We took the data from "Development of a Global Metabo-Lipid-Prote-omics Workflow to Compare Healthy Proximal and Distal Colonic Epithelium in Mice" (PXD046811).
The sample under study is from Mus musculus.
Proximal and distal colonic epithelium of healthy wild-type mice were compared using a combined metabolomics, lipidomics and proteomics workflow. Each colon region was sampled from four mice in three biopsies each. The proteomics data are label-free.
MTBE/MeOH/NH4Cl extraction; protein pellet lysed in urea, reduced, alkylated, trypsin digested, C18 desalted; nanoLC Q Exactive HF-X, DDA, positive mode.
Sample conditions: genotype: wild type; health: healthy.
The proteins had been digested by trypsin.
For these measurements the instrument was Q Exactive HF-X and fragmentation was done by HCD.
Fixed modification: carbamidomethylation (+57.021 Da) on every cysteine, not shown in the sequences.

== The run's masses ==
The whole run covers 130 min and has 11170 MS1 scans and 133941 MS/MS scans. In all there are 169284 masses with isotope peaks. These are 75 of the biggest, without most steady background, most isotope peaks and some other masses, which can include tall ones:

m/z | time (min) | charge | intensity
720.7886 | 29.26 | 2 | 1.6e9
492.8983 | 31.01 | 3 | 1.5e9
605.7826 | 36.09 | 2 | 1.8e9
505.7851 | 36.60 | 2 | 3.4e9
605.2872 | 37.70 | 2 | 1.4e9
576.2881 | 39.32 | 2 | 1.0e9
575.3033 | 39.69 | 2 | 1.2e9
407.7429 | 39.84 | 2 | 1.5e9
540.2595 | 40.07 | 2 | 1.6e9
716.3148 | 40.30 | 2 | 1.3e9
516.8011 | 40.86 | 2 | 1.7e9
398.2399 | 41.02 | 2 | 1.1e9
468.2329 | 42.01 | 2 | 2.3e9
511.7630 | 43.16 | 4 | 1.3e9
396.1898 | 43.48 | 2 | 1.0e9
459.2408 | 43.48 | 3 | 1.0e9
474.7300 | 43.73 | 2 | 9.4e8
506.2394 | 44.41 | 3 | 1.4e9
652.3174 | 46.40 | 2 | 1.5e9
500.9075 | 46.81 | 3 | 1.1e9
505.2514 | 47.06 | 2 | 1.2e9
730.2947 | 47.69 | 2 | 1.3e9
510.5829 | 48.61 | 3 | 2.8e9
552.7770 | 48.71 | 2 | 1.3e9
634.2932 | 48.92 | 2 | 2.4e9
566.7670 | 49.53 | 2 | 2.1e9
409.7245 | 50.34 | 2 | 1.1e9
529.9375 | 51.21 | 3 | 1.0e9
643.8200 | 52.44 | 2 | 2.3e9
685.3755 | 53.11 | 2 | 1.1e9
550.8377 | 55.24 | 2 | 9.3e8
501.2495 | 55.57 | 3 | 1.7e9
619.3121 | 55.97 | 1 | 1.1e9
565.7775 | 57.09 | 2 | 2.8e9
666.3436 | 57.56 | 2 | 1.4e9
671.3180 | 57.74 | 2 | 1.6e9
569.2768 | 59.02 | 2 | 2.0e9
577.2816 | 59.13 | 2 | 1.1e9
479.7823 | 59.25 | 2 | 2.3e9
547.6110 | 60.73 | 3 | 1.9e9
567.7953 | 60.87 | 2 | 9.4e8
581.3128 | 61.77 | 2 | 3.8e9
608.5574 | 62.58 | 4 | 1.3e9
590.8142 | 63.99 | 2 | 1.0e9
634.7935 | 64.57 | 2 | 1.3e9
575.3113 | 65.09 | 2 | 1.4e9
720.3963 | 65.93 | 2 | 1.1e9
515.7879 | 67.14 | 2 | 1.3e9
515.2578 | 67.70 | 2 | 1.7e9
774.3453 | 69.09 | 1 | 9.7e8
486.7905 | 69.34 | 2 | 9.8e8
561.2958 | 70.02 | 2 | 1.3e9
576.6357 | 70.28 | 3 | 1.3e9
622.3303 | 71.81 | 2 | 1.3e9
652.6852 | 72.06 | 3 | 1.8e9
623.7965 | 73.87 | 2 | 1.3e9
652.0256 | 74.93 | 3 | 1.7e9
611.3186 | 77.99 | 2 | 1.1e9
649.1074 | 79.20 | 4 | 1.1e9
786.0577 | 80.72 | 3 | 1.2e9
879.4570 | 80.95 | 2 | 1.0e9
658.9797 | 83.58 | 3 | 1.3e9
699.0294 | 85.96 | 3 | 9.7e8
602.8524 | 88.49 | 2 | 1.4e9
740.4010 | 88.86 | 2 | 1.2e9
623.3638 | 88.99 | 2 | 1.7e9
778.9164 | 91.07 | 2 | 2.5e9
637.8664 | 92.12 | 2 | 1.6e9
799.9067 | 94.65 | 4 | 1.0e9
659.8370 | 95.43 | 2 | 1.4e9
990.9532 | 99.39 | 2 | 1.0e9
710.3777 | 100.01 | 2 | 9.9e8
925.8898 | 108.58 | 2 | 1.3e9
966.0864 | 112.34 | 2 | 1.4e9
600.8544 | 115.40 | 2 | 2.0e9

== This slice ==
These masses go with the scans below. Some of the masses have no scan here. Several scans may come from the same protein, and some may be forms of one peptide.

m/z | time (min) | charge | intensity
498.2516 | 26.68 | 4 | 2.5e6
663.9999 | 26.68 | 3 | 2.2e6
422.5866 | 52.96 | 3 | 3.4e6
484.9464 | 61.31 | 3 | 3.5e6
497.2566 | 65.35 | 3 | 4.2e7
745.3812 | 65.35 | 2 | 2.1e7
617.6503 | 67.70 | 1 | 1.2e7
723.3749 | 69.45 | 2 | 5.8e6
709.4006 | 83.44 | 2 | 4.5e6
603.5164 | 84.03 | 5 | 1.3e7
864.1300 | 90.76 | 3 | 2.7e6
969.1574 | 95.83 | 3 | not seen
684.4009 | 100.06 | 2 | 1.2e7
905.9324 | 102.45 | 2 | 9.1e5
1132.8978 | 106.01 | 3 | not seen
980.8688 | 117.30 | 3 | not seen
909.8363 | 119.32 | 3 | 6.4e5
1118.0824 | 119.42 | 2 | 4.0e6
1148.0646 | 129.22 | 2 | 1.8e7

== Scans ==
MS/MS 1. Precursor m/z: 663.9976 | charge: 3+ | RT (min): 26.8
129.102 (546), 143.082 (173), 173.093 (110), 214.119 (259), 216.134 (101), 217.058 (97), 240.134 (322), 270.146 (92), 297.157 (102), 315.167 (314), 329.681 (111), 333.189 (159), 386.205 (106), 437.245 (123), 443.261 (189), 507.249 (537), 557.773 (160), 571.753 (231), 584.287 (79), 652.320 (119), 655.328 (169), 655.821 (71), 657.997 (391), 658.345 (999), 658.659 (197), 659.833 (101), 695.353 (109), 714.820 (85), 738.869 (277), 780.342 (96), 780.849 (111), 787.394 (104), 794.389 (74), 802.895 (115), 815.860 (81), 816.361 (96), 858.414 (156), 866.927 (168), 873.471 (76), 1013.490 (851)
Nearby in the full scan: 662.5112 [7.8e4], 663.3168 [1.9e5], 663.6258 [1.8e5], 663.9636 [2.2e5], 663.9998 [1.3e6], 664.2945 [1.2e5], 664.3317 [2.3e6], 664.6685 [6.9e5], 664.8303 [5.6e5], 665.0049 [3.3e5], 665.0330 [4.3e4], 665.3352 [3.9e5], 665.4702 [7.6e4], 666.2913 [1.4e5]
Peak annotations: 333.189 y3 | 658.345 y6 | 329.681 y6++ | 873.471 y8 | 437.245 y8++ | 659.833 y13++ | 695.353 y14++ | 738.869 y15++ | 802.895 y16++ | 866.927 y17++ | 386.205 b3 | 794.389 y16-NH3++ | 858.414 y17-NH3++ | 240.134 b2-H2O | 657.997 precursor-H2O+++ | 214.119 AAA internal
Proposed peptide: EKQQSAAASTDSKPIDASR - fairly high, 90%
Source protein: Aminoacyl tRNA synthase complex-interacting multifunctional protein 1 (Aimp1, P31230)

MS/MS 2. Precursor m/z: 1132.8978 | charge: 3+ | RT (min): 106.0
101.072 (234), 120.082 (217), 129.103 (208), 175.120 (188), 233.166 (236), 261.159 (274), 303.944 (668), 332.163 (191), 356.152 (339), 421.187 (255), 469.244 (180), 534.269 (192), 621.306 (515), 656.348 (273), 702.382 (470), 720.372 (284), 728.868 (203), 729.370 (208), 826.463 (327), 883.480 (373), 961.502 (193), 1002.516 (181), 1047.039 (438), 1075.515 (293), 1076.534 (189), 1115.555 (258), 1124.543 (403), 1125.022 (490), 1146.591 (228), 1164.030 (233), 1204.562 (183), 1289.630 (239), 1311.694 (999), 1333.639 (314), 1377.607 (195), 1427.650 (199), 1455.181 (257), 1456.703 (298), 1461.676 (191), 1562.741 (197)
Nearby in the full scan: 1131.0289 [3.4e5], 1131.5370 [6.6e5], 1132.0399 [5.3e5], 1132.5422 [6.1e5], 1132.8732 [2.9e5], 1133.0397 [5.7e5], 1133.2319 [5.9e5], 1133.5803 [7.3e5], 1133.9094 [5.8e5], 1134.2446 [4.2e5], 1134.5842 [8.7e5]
Peak annotations: 702.382 y7 | 1002.516 y10 | 1456.703 y14 | 728.868 y14++ | 261.159 b2 | 129.103 y1-H2O | 233.166 a2 | 101.072 imm Q | 120.082 imm F | 729.370 y14++ 13C
Proposed peptide: IFTTYLDLQTCHVFSLPEEVQTAPSVASNK via the M+1 peak - low, 50%; else IFTTYLDLQ[Deamidated]TCHVFSLPEEVQTAPSVASNK - very low, 5%
Either deamidation, or the instrument picked a heavier isotope.
Source protein: Lysophosphatidylcholine acyltransferase 2 (Lpcat2, Q8BYI6), if the peptide is right

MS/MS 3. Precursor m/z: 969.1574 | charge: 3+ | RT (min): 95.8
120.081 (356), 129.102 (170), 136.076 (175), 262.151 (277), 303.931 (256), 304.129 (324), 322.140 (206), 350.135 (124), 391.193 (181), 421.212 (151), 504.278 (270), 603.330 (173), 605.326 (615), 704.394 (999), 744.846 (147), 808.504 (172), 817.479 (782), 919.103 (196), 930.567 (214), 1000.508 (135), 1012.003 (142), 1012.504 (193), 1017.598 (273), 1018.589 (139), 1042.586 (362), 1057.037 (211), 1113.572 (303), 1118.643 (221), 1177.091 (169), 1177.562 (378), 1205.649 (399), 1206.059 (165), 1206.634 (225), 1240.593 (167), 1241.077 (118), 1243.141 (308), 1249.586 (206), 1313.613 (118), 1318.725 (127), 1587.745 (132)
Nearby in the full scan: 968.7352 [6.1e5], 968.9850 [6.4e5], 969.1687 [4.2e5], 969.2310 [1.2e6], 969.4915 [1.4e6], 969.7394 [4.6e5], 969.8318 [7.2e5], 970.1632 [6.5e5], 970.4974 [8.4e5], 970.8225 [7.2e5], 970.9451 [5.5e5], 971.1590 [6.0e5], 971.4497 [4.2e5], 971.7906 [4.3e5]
Peak annotations: 1042.586 y10 | 1205.649 y11 | 603.330 y11++ | 1318.725 y12 | 1000.508 y19++ | 1057.037 y20++ | 1243.141 y23++ | 322.140 b3 | 421.212 b4 | 744.846 b14++ | 1587.745 b15 | 129.102 y1-H2O | 304.129 b3-H2O | 120.081 imm F | 136.076 imm Y
Proposed peptide: SSFVCVILSHGDEGVIYGTNGPVELKK - fairly high, 90%
Source protein: Caspase-3 (Casp3, P70677)

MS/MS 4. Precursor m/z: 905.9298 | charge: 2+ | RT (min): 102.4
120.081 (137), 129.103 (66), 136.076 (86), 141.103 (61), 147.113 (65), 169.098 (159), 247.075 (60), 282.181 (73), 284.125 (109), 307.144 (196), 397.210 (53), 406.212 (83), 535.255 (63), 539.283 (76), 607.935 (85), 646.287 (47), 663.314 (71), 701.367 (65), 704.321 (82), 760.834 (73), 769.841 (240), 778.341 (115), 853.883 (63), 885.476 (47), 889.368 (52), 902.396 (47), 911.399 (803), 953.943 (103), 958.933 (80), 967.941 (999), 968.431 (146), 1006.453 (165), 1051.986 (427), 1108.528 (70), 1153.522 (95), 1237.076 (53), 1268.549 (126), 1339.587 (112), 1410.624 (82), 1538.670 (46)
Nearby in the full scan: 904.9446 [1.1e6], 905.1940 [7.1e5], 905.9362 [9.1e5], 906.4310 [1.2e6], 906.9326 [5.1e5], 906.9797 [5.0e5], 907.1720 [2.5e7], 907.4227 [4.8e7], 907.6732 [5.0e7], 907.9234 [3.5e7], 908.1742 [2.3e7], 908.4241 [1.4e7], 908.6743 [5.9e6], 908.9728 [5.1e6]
Peak annotations: 147.113 y1 | 701.367 y12++ | 247.075 b2 | 129.103 y1-H2O | 136.076 imm Y
Proposed peptide: MDYPEMGICIIINNK - low, 60%
Source protein: Caspase-3 (Casp3, P70677), if the peptide is right

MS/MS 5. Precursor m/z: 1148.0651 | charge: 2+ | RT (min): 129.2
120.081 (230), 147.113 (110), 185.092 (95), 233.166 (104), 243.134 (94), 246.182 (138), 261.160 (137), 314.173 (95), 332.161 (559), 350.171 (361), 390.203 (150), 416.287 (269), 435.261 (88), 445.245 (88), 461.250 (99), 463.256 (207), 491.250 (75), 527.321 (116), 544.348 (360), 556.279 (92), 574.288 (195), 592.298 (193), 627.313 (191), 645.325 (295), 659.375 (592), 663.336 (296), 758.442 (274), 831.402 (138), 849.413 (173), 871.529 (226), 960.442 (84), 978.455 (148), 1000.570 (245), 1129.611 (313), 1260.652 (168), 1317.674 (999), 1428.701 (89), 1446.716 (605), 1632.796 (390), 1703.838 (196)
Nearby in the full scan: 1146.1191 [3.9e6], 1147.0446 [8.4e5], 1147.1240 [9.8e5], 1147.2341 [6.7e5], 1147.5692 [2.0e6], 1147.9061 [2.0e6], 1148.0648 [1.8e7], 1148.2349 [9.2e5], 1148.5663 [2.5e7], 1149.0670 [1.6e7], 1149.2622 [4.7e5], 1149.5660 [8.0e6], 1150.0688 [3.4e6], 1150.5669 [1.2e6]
Peak annotations: 147.113 y1 | 246.182 y2 | 416.287 y4 | 544.348 y5 | 659.375 y6 | 758.442 y7 | 871.529 y8 | 1000.570 y9 | 1129.611 y10 | 1260.652 y11 | 1317.674 y12 | 1446.716 y13 | 1632.796 y14 | 1703.838 y15 | 350.171 b3 | 463.256 b4 | 592.298 b5 | 663.336 b6 | 849.413 b7 | 978.455 b8 | 527.321 y5-NH3 | 1428.701 y13-H2O | 185.092 b2-H2O | 332.161 b3-H2O | 445.245 b4-H2O | 574.288 b5-H2O | 645.325 b6-H2O | 831.402 b7-H2O | 960.442 b8-H2O | 435.261 a4 | 233.166 FL-CO internal | 243.134 LE internal | 261.160 FL internal | 314.173 LEA internal | 390.203 FLE internal | 491.250 TFLE internal | 120.081 imm F
Proposed peptide: TTFLEAWEGMEELVDQGLVK - high, 99%
Source protein: Aldose reductase-related protein 2 (Akr1b8, P45377)

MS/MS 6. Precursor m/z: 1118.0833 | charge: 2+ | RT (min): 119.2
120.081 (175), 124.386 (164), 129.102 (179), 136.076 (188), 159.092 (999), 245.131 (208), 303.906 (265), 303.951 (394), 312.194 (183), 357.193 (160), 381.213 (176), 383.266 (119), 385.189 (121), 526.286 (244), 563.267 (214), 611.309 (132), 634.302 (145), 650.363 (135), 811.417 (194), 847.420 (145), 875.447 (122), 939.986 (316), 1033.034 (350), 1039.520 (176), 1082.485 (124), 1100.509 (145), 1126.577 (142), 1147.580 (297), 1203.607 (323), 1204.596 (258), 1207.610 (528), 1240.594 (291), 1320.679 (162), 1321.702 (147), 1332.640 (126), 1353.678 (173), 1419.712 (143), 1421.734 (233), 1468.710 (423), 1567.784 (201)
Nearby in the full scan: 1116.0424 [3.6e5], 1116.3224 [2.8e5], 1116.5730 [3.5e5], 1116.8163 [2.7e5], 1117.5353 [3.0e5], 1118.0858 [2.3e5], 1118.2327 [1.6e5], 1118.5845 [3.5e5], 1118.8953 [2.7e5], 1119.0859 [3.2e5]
Peak annotations: 381.213 y3 | 1207.610 y11 | 1320.679 y12 | 1421.734 y13 | 245.131 b2 | 129.102 y1-H2O | 120.081 imm F
Proposed peptide: LMISAGQLTLPMEAGLVEFSK - medium, 75%
Source protein: Lysophosphatidylcholine acyltransferase 2 (Lpcat2, Q8BYI6), if the peptide is right

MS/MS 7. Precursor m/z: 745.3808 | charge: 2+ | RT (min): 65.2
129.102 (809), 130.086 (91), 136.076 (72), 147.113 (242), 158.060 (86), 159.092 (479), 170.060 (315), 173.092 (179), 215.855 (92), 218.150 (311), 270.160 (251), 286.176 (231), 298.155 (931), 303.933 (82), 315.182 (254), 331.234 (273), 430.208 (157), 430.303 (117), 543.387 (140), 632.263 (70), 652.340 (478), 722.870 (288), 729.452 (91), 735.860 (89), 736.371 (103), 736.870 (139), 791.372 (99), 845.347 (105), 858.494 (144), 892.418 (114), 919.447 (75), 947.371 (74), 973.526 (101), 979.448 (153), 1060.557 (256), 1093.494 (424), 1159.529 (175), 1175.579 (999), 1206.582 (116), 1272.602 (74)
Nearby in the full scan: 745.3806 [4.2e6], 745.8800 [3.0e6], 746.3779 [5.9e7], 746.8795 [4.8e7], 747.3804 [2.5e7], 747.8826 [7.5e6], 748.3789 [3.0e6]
Peak annotations: 147.113 y1 | 218.150 y2 | 331.234 y3 | 430.303 y4 | 543.387 y5 | 729.452 y7 | 858.494 y8 | 973.526 y9 | 1060.557 y10 | 1175.579 y11 | 652.340 y12++ | 315.182 b2 | 430.208 b3 | 632.263 b5 | 947.371 b8 | 1159.529 b10 | 1272.602 b11 | 129.102 y1-H2O | 130.086 y1-NH3 | 298.155 b2-NH3 | 736.371 precursor-H2O++ | 736.870 precursor-NH3++ | 159.092 imm W
Proposed peptide: WKDSDEADLVLAK - high, 99%
Source protein: Chromobox protein homolog 3 (Cbx3, P23198)
Further peaks fit a co-eluting peptide: TALINSTGEEVAMR (2+), giving 173.092 b2 | 286.176 b3 | 791.372 y7 | 892.418 y8 | 979.448 y9 | 1093.494 y10 | 1206.582 y11

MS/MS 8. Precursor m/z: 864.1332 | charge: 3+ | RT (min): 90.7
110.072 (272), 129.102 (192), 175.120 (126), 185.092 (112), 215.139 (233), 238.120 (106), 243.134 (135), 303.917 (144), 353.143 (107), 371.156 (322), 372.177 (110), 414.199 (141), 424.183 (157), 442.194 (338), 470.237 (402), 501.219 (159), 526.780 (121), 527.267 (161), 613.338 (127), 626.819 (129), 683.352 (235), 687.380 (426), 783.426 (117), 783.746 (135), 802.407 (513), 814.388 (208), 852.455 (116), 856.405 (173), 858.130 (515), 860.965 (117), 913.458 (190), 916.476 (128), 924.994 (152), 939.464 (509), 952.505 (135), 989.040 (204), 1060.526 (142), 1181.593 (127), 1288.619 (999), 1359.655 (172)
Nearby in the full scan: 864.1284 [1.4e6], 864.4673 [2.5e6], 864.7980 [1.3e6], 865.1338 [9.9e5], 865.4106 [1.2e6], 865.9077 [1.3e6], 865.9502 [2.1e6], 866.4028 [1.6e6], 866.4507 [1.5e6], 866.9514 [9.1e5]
Peak annotations: 175.120 y1 | 687.380 y6 | 802.407 y7 | 939.464 y8 | 470.237 y8++ | 526.780 y9++ | 1181.593 y10 | 626.819 y11++ | 860.965 y15++ | 924.994 y16++ | 989.040 y17++ | 783.426 y20+++ | 243.134 b2 | 372.177 b3 | 501.219 b4 | 613.338 b10++ | 952.505 b16++ | 916.476 y16-NH3++ | 852.455 b7-H2O | 215.139 a2 | 858.130 precursor-H2O+++ | 414.199 GVEQ internal | 110.072 imm H
Proposed peptide: EIEELKQELILAEIHN[Deamidated]GVEQVR - high, 99%
Source protein: Aminoacyl tRNA synthase complex-interacting multifunctional protein 1 (Aimp1, P31230)

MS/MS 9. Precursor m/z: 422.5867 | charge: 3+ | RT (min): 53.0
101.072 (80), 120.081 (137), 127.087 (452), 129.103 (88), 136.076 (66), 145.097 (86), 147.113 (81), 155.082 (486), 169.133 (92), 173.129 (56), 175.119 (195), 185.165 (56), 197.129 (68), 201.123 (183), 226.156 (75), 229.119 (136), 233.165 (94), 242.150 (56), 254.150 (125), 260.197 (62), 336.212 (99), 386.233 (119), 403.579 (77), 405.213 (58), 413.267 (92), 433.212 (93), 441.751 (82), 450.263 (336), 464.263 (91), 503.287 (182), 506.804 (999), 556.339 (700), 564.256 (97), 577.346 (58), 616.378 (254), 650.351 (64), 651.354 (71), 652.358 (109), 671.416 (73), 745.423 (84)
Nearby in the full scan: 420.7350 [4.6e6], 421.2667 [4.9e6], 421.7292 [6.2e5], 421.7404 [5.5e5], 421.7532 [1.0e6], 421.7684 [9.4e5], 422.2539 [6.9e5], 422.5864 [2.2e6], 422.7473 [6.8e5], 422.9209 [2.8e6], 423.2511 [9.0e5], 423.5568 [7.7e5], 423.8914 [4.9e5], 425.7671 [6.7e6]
Peak annotations: 175.119 y1 | 386.233 y6++ | 450.263 y7++ | 506.804 y8++ | 556.339 y9++ | 403.579 y10+++ | 155.082 b2 | 254.150 b3 | 413.267 y3-NH3 | 441.751 y7-NH3++ | 127.087 a2 | 226.156 a3 | 169.133 PV-CO internal | 197.129 PV internal | 242.150 LQ internal | 101.072 imm Q
Proposed peptide: GPVLQLNNVRR - high, 99%
Source protein: Cell surface glycoprotein MUC18 (Mcam, Q8R2Y2)

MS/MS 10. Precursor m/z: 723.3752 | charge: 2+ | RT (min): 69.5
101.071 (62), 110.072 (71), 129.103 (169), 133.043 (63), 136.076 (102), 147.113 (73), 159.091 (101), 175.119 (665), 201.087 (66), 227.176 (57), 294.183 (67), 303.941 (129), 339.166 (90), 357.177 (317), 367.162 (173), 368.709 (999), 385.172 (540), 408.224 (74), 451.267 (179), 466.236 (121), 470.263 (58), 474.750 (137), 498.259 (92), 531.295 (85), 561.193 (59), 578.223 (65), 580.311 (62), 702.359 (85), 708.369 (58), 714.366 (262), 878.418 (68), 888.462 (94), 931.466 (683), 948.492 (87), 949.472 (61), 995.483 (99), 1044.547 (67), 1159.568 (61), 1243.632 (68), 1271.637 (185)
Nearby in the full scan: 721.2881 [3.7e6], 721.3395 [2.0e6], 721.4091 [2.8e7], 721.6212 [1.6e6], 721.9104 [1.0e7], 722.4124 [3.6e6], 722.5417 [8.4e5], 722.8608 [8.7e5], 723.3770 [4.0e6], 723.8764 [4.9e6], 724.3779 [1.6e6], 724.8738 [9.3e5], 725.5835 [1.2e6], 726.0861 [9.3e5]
Peak annotations: 175.119 y1 | 451.267 y3 | 580.311 y4 | 948.492 y7 | 474.750 y7++ | 531.295 y8++ | 385.172 b4 | 498.259 b5 | 995.483 b9 | 1271.637 b11 | 931.466 y7-NH3 | 466.236 y7-NH3++ | 1044.547 y8-NH3 | 367.162 b4-H2O | 357.177 a4 | 470.263 a5 | 1243.632 a11 | 714.366 precursor-H2O++ | 101.071 imm Q | 136.076 imm Y
Proposed peptide: [Gln->pyro-Glu]-QSSVIPDREYLR - fairly high, 90%
Source protein: Pyridoxine-5'-phosphate oxidase (Pnpo, Q91XF0)

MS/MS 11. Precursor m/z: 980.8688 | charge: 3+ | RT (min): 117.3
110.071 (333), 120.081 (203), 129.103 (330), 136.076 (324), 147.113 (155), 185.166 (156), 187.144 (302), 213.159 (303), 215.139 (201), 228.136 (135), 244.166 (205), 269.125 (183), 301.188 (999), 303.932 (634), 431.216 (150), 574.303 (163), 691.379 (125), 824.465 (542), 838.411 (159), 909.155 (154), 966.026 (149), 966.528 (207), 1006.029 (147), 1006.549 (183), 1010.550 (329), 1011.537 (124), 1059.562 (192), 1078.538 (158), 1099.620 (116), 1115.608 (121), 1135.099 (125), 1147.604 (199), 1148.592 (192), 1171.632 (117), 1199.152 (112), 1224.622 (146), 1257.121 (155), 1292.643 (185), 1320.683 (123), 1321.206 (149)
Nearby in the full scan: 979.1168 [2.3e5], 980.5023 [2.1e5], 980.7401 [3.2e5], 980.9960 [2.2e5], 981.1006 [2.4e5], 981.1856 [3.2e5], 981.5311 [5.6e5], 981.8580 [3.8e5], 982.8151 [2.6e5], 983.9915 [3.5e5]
Peak annotations: 147.113 y1 | 301.188 y3 | 824.465 y8 | 1010.550 y9 | 1147.604 y10 | 574.303 y10++ | 1135.099 y19++ | 1199.152 y20++ | 215.139 b2 | 431.216 b4 | 966.026 b16++ | 1171.632 b19++ | 129.103 y1-H2O | 187.144 a2 | 110.071 imm H | 136.076 imm Y | 966.528 b16++ 13C
Proposed peptide: TLTDLKLDYLDLYLIHWPQGLQPGK - fairly high, 90%
Source protein: Aldose reductase-related protein 2 (Akr1b8, P45377)

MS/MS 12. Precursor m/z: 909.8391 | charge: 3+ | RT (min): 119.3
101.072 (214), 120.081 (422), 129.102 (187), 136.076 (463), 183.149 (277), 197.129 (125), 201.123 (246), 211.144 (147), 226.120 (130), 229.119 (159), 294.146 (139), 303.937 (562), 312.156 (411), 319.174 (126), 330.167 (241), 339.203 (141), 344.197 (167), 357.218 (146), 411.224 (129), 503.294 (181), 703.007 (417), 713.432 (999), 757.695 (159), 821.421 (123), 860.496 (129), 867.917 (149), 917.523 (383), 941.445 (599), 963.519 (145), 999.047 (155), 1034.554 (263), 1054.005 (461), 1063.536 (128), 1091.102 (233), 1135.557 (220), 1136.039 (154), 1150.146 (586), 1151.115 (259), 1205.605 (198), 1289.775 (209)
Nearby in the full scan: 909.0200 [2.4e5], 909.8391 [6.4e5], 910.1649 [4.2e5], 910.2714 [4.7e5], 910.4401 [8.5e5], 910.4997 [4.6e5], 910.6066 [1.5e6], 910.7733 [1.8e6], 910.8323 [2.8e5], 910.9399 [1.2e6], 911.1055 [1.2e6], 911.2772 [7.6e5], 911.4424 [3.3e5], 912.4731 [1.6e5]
Peak annotations: 1150.146 y20++ | 229.119 b2 | 330.167 b3 | 129.102 y1-H2O | 312.156 b3-H2O | 411.224 b4-H2O | 201.123 a2 | 344.197 PVF internal | 120.081 imm F | 136.076 imm Y
Proposed peptide: EVTVPVFYPAEKVWVEVEPVGLLK - low, 60%
Source protein: Cell surface glycoprotein MUC18 (Mcam, Q8R2Y2), if the peptide is right

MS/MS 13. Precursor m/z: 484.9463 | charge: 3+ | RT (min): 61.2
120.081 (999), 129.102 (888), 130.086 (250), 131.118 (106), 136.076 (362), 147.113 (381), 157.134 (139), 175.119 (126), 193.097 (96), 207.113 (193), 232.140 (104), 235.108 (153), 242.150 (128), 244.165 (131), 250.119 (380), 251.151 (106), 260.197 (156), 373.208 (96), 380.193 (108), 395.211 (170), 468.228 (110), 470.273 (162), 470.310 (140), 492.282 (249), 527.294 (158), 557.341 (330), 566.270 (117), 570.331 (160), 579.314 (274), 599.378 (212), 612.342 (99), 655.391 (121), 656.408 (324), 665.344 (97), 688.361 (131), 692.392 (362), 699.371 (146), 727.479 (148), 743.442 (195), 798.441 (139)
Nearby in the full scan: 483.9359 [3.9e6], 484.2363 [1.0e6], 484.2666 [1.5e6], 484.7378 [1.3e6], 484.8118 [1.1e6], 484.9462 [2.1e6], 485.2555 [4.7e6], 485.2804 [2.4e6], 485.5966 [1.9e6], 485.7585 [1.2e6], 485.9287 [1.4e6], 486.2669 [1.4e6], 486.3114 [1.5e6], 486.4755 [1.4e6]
Peak annotations: 147.113 y1 | 260.197 y2 | 570.331 y4 | 699.371 y5 | 798.441 y6 | 492.282 y8++ | 470.273 b4 | 527.294 b5 | 655.391 b6 | 129.102 y1-H2O | 130.086 y1-NH3 | 120.081 b2-NH3++ | 136.076 imm Y
Proposed peptide: RVVN[Deamidated]GKVEYFLK - fairly high, 90%
Source protein: Chromobox protein homolog 3 (Cbx3, P23198)

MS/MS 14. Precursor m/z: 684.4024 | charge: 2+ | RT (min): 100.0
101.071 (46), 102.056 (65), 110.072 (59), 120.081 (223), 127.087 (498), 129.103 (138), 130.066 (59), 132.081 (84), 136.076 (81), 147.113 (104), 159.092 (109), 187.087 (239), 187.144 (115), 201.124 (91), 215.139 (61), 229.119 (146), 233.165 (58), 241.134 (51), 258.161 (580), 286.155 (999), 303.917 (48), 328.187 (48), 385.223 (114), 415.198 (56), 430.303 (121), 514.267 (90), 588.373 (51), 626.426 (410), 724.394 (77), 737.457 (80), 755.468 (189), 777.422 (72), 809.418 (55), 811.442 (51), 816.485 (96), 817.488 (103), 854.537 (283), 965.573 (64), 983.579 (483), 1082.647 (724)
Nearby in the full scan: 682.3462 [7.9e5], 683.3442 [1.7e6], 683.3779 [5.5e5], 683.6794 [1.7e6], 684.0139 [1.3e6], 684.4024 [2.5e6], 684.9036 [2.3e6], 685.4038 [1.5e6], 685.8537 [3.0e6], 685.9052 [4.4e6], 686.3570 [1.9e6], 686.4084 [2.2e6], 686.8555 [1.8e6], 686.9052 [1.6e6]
Peak annotations: 147.113 y1 | 430.303 y4 | 626.426 y6 | 755.468 y7 | 854.537 y8 | 983.579 y9 | 1082.647 y10 | 286.155 b2 | 385.223 b3 | 514.267 b4 | 129.103 y1-H2O | 737.457 y7-H2O | 965.573 y9-H2O | 258.161 a2 | 201.124 VE-CO internal | 229.119 VE internal | 328.187 VEV internal | 415.198 WVE internal | 102.056 imm E | 159.092 imm W
Proposed peptide: VWVEVEPVGLLK - high, 99%
Source protein: Cell surface glycoprotein MUC18 (Mcam, Q8R2Y2)

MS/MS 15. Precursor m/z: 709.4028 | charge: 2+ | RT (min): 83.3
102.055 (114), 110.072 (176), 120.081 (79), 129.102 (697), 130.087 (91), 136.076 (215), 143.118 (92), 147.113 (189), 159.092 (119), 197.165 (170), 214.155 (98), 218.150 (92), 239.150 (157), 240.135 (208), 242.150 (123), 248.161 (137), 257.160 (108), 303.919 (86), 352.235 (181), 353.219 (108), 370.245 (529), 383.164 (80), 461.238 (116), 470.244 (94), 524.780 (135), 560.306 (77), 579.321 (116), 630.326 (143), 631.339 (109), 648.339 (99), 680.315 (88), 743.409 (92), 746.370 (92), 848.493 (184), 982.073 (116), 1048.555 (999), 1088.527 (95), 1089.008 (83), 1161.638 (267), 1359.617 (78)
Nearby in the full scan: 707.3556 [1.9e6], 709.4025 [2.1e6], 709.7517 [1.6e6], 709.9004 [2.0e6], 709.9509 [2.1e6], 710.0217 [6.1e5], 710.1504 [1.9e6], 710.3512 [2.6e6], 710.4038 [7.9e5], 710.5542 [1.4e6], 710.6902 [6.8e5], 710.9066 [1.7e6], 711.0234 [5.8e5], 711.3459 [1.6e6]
Peak annotations: 147.113 y1 | 248.161 y2 | 579.321 y5 | 1048.555 y9 | 524.780 y9++ | 1161.638 y10 | 257.160 b2 | 370.245 b3 | 129.102 y1-H2O | 130.087 y1-NH3 | 239.150 b2-H2O | 240.135 b2-NH3 | 352.235 b3-H2O | 353.219 b3-NH3 | 214.155 QI-CO internal | 242.150 QI internal | 470.244 PCIV internal
Proposed peptide: KQIPCIVSMLTK - fairly high, 90%
Source protein: Caspase-3 (Casp3, P70677)

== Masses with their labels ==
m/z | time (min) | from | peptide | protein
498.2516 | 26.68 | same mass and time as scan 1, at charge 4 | EKQQSAAASTDSKPIDASR | Aimp1
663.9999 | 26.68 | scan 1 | EKQQSAAASTDSKPIDASR | Aimp1
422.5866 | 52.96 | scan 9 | GPVLQLNNVRR | Mcam
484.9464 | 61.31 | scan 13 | RVVN[Deamidated]GKVEYFLK | Cbx3
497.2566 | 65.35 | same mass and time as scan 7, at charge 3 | WKDSDEADLVLAK | Cbx3
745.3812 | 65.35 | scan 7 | WKDSDEADLVLAK | Cbx3
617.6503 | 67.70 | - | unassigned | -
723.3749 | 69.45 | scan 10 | [Gln->pyro-Glu]-QSSVIPDREYLR | Pnpo
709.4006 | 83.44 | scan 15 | KQIPCIVSMLTK | Casp3
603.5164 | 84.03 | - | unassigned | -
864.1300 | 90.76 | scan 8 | EIEELKQELILAEIHN[Deamidated]GVEQVR | Aimp1
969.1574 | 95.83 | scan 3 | SSFVCVILSHGDEGVIYGTNGPVELKK | Casp3
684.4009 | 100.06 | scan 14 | VWVEVEPVGLLK | Mcam
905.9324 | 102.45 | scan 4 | MDYPEMGICIIINNK (uncertain) | Casp3, if the peptide is right
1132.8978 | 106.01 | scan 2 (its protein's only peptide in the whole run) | IFTTYLDLQTCHVFSLPEEVQTAPSVASNK via the M+1 peak (uncertain) | Lpcat2, if the peptide is right (rests on one peptide)
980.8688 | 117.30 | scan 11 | TLTDLKLDYLDLYLIHWPQGLQPGK | Akr1b8
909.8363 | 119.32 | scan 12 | EVTVPVFYPAEKVWVEVEPVGLLK (uncertain) | Mcam, if the peptide is right
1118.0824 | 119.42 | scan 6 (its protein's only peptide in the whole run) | LMISAGQLTLPMEAGLVEFSK (uncertain) | Lpcat2, if the peptide is right (rests on one peptide)
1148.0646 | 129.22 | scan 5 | TTFLEAWEGMEELVDQGLVK | Akr1b8

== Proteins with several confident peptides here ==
- Scans 1 and 8: 2 peptides of Aminoacyl tRNA synthase complex-interacting multifunctional protein 1 (Aimp1, P31230). These scans cover residues 58-79 and 134-152 of its 310 residues.
- Scans 3 and 15: 2 peptides of Caspase-3 (Casp3, P70677). These scans cover residues 112-138 and 260-271 of its 277 residues. Scan 4 may belong here too.
- Scans 5 and 11: 2 peptides of Aldose reductase-related protein 2 (Akr1b8, P45377). These scans cover residues 96-120 and 136-155 of its 316 residues.
- Scans 7 and 13: 2 peptides of Chromobox protein homolog 3 (Cbx3, P23198). These scans cover residues 39-50 and 142-154 of its 183 residues.
- Scans 9 and 14: 2 peptides of Cell surface glycoprotein MUC18 (Mcam, Q8R2Y2). These scans cover residues 254-265 and 391-401 of its 648 residues. Scan 12 may belong here too.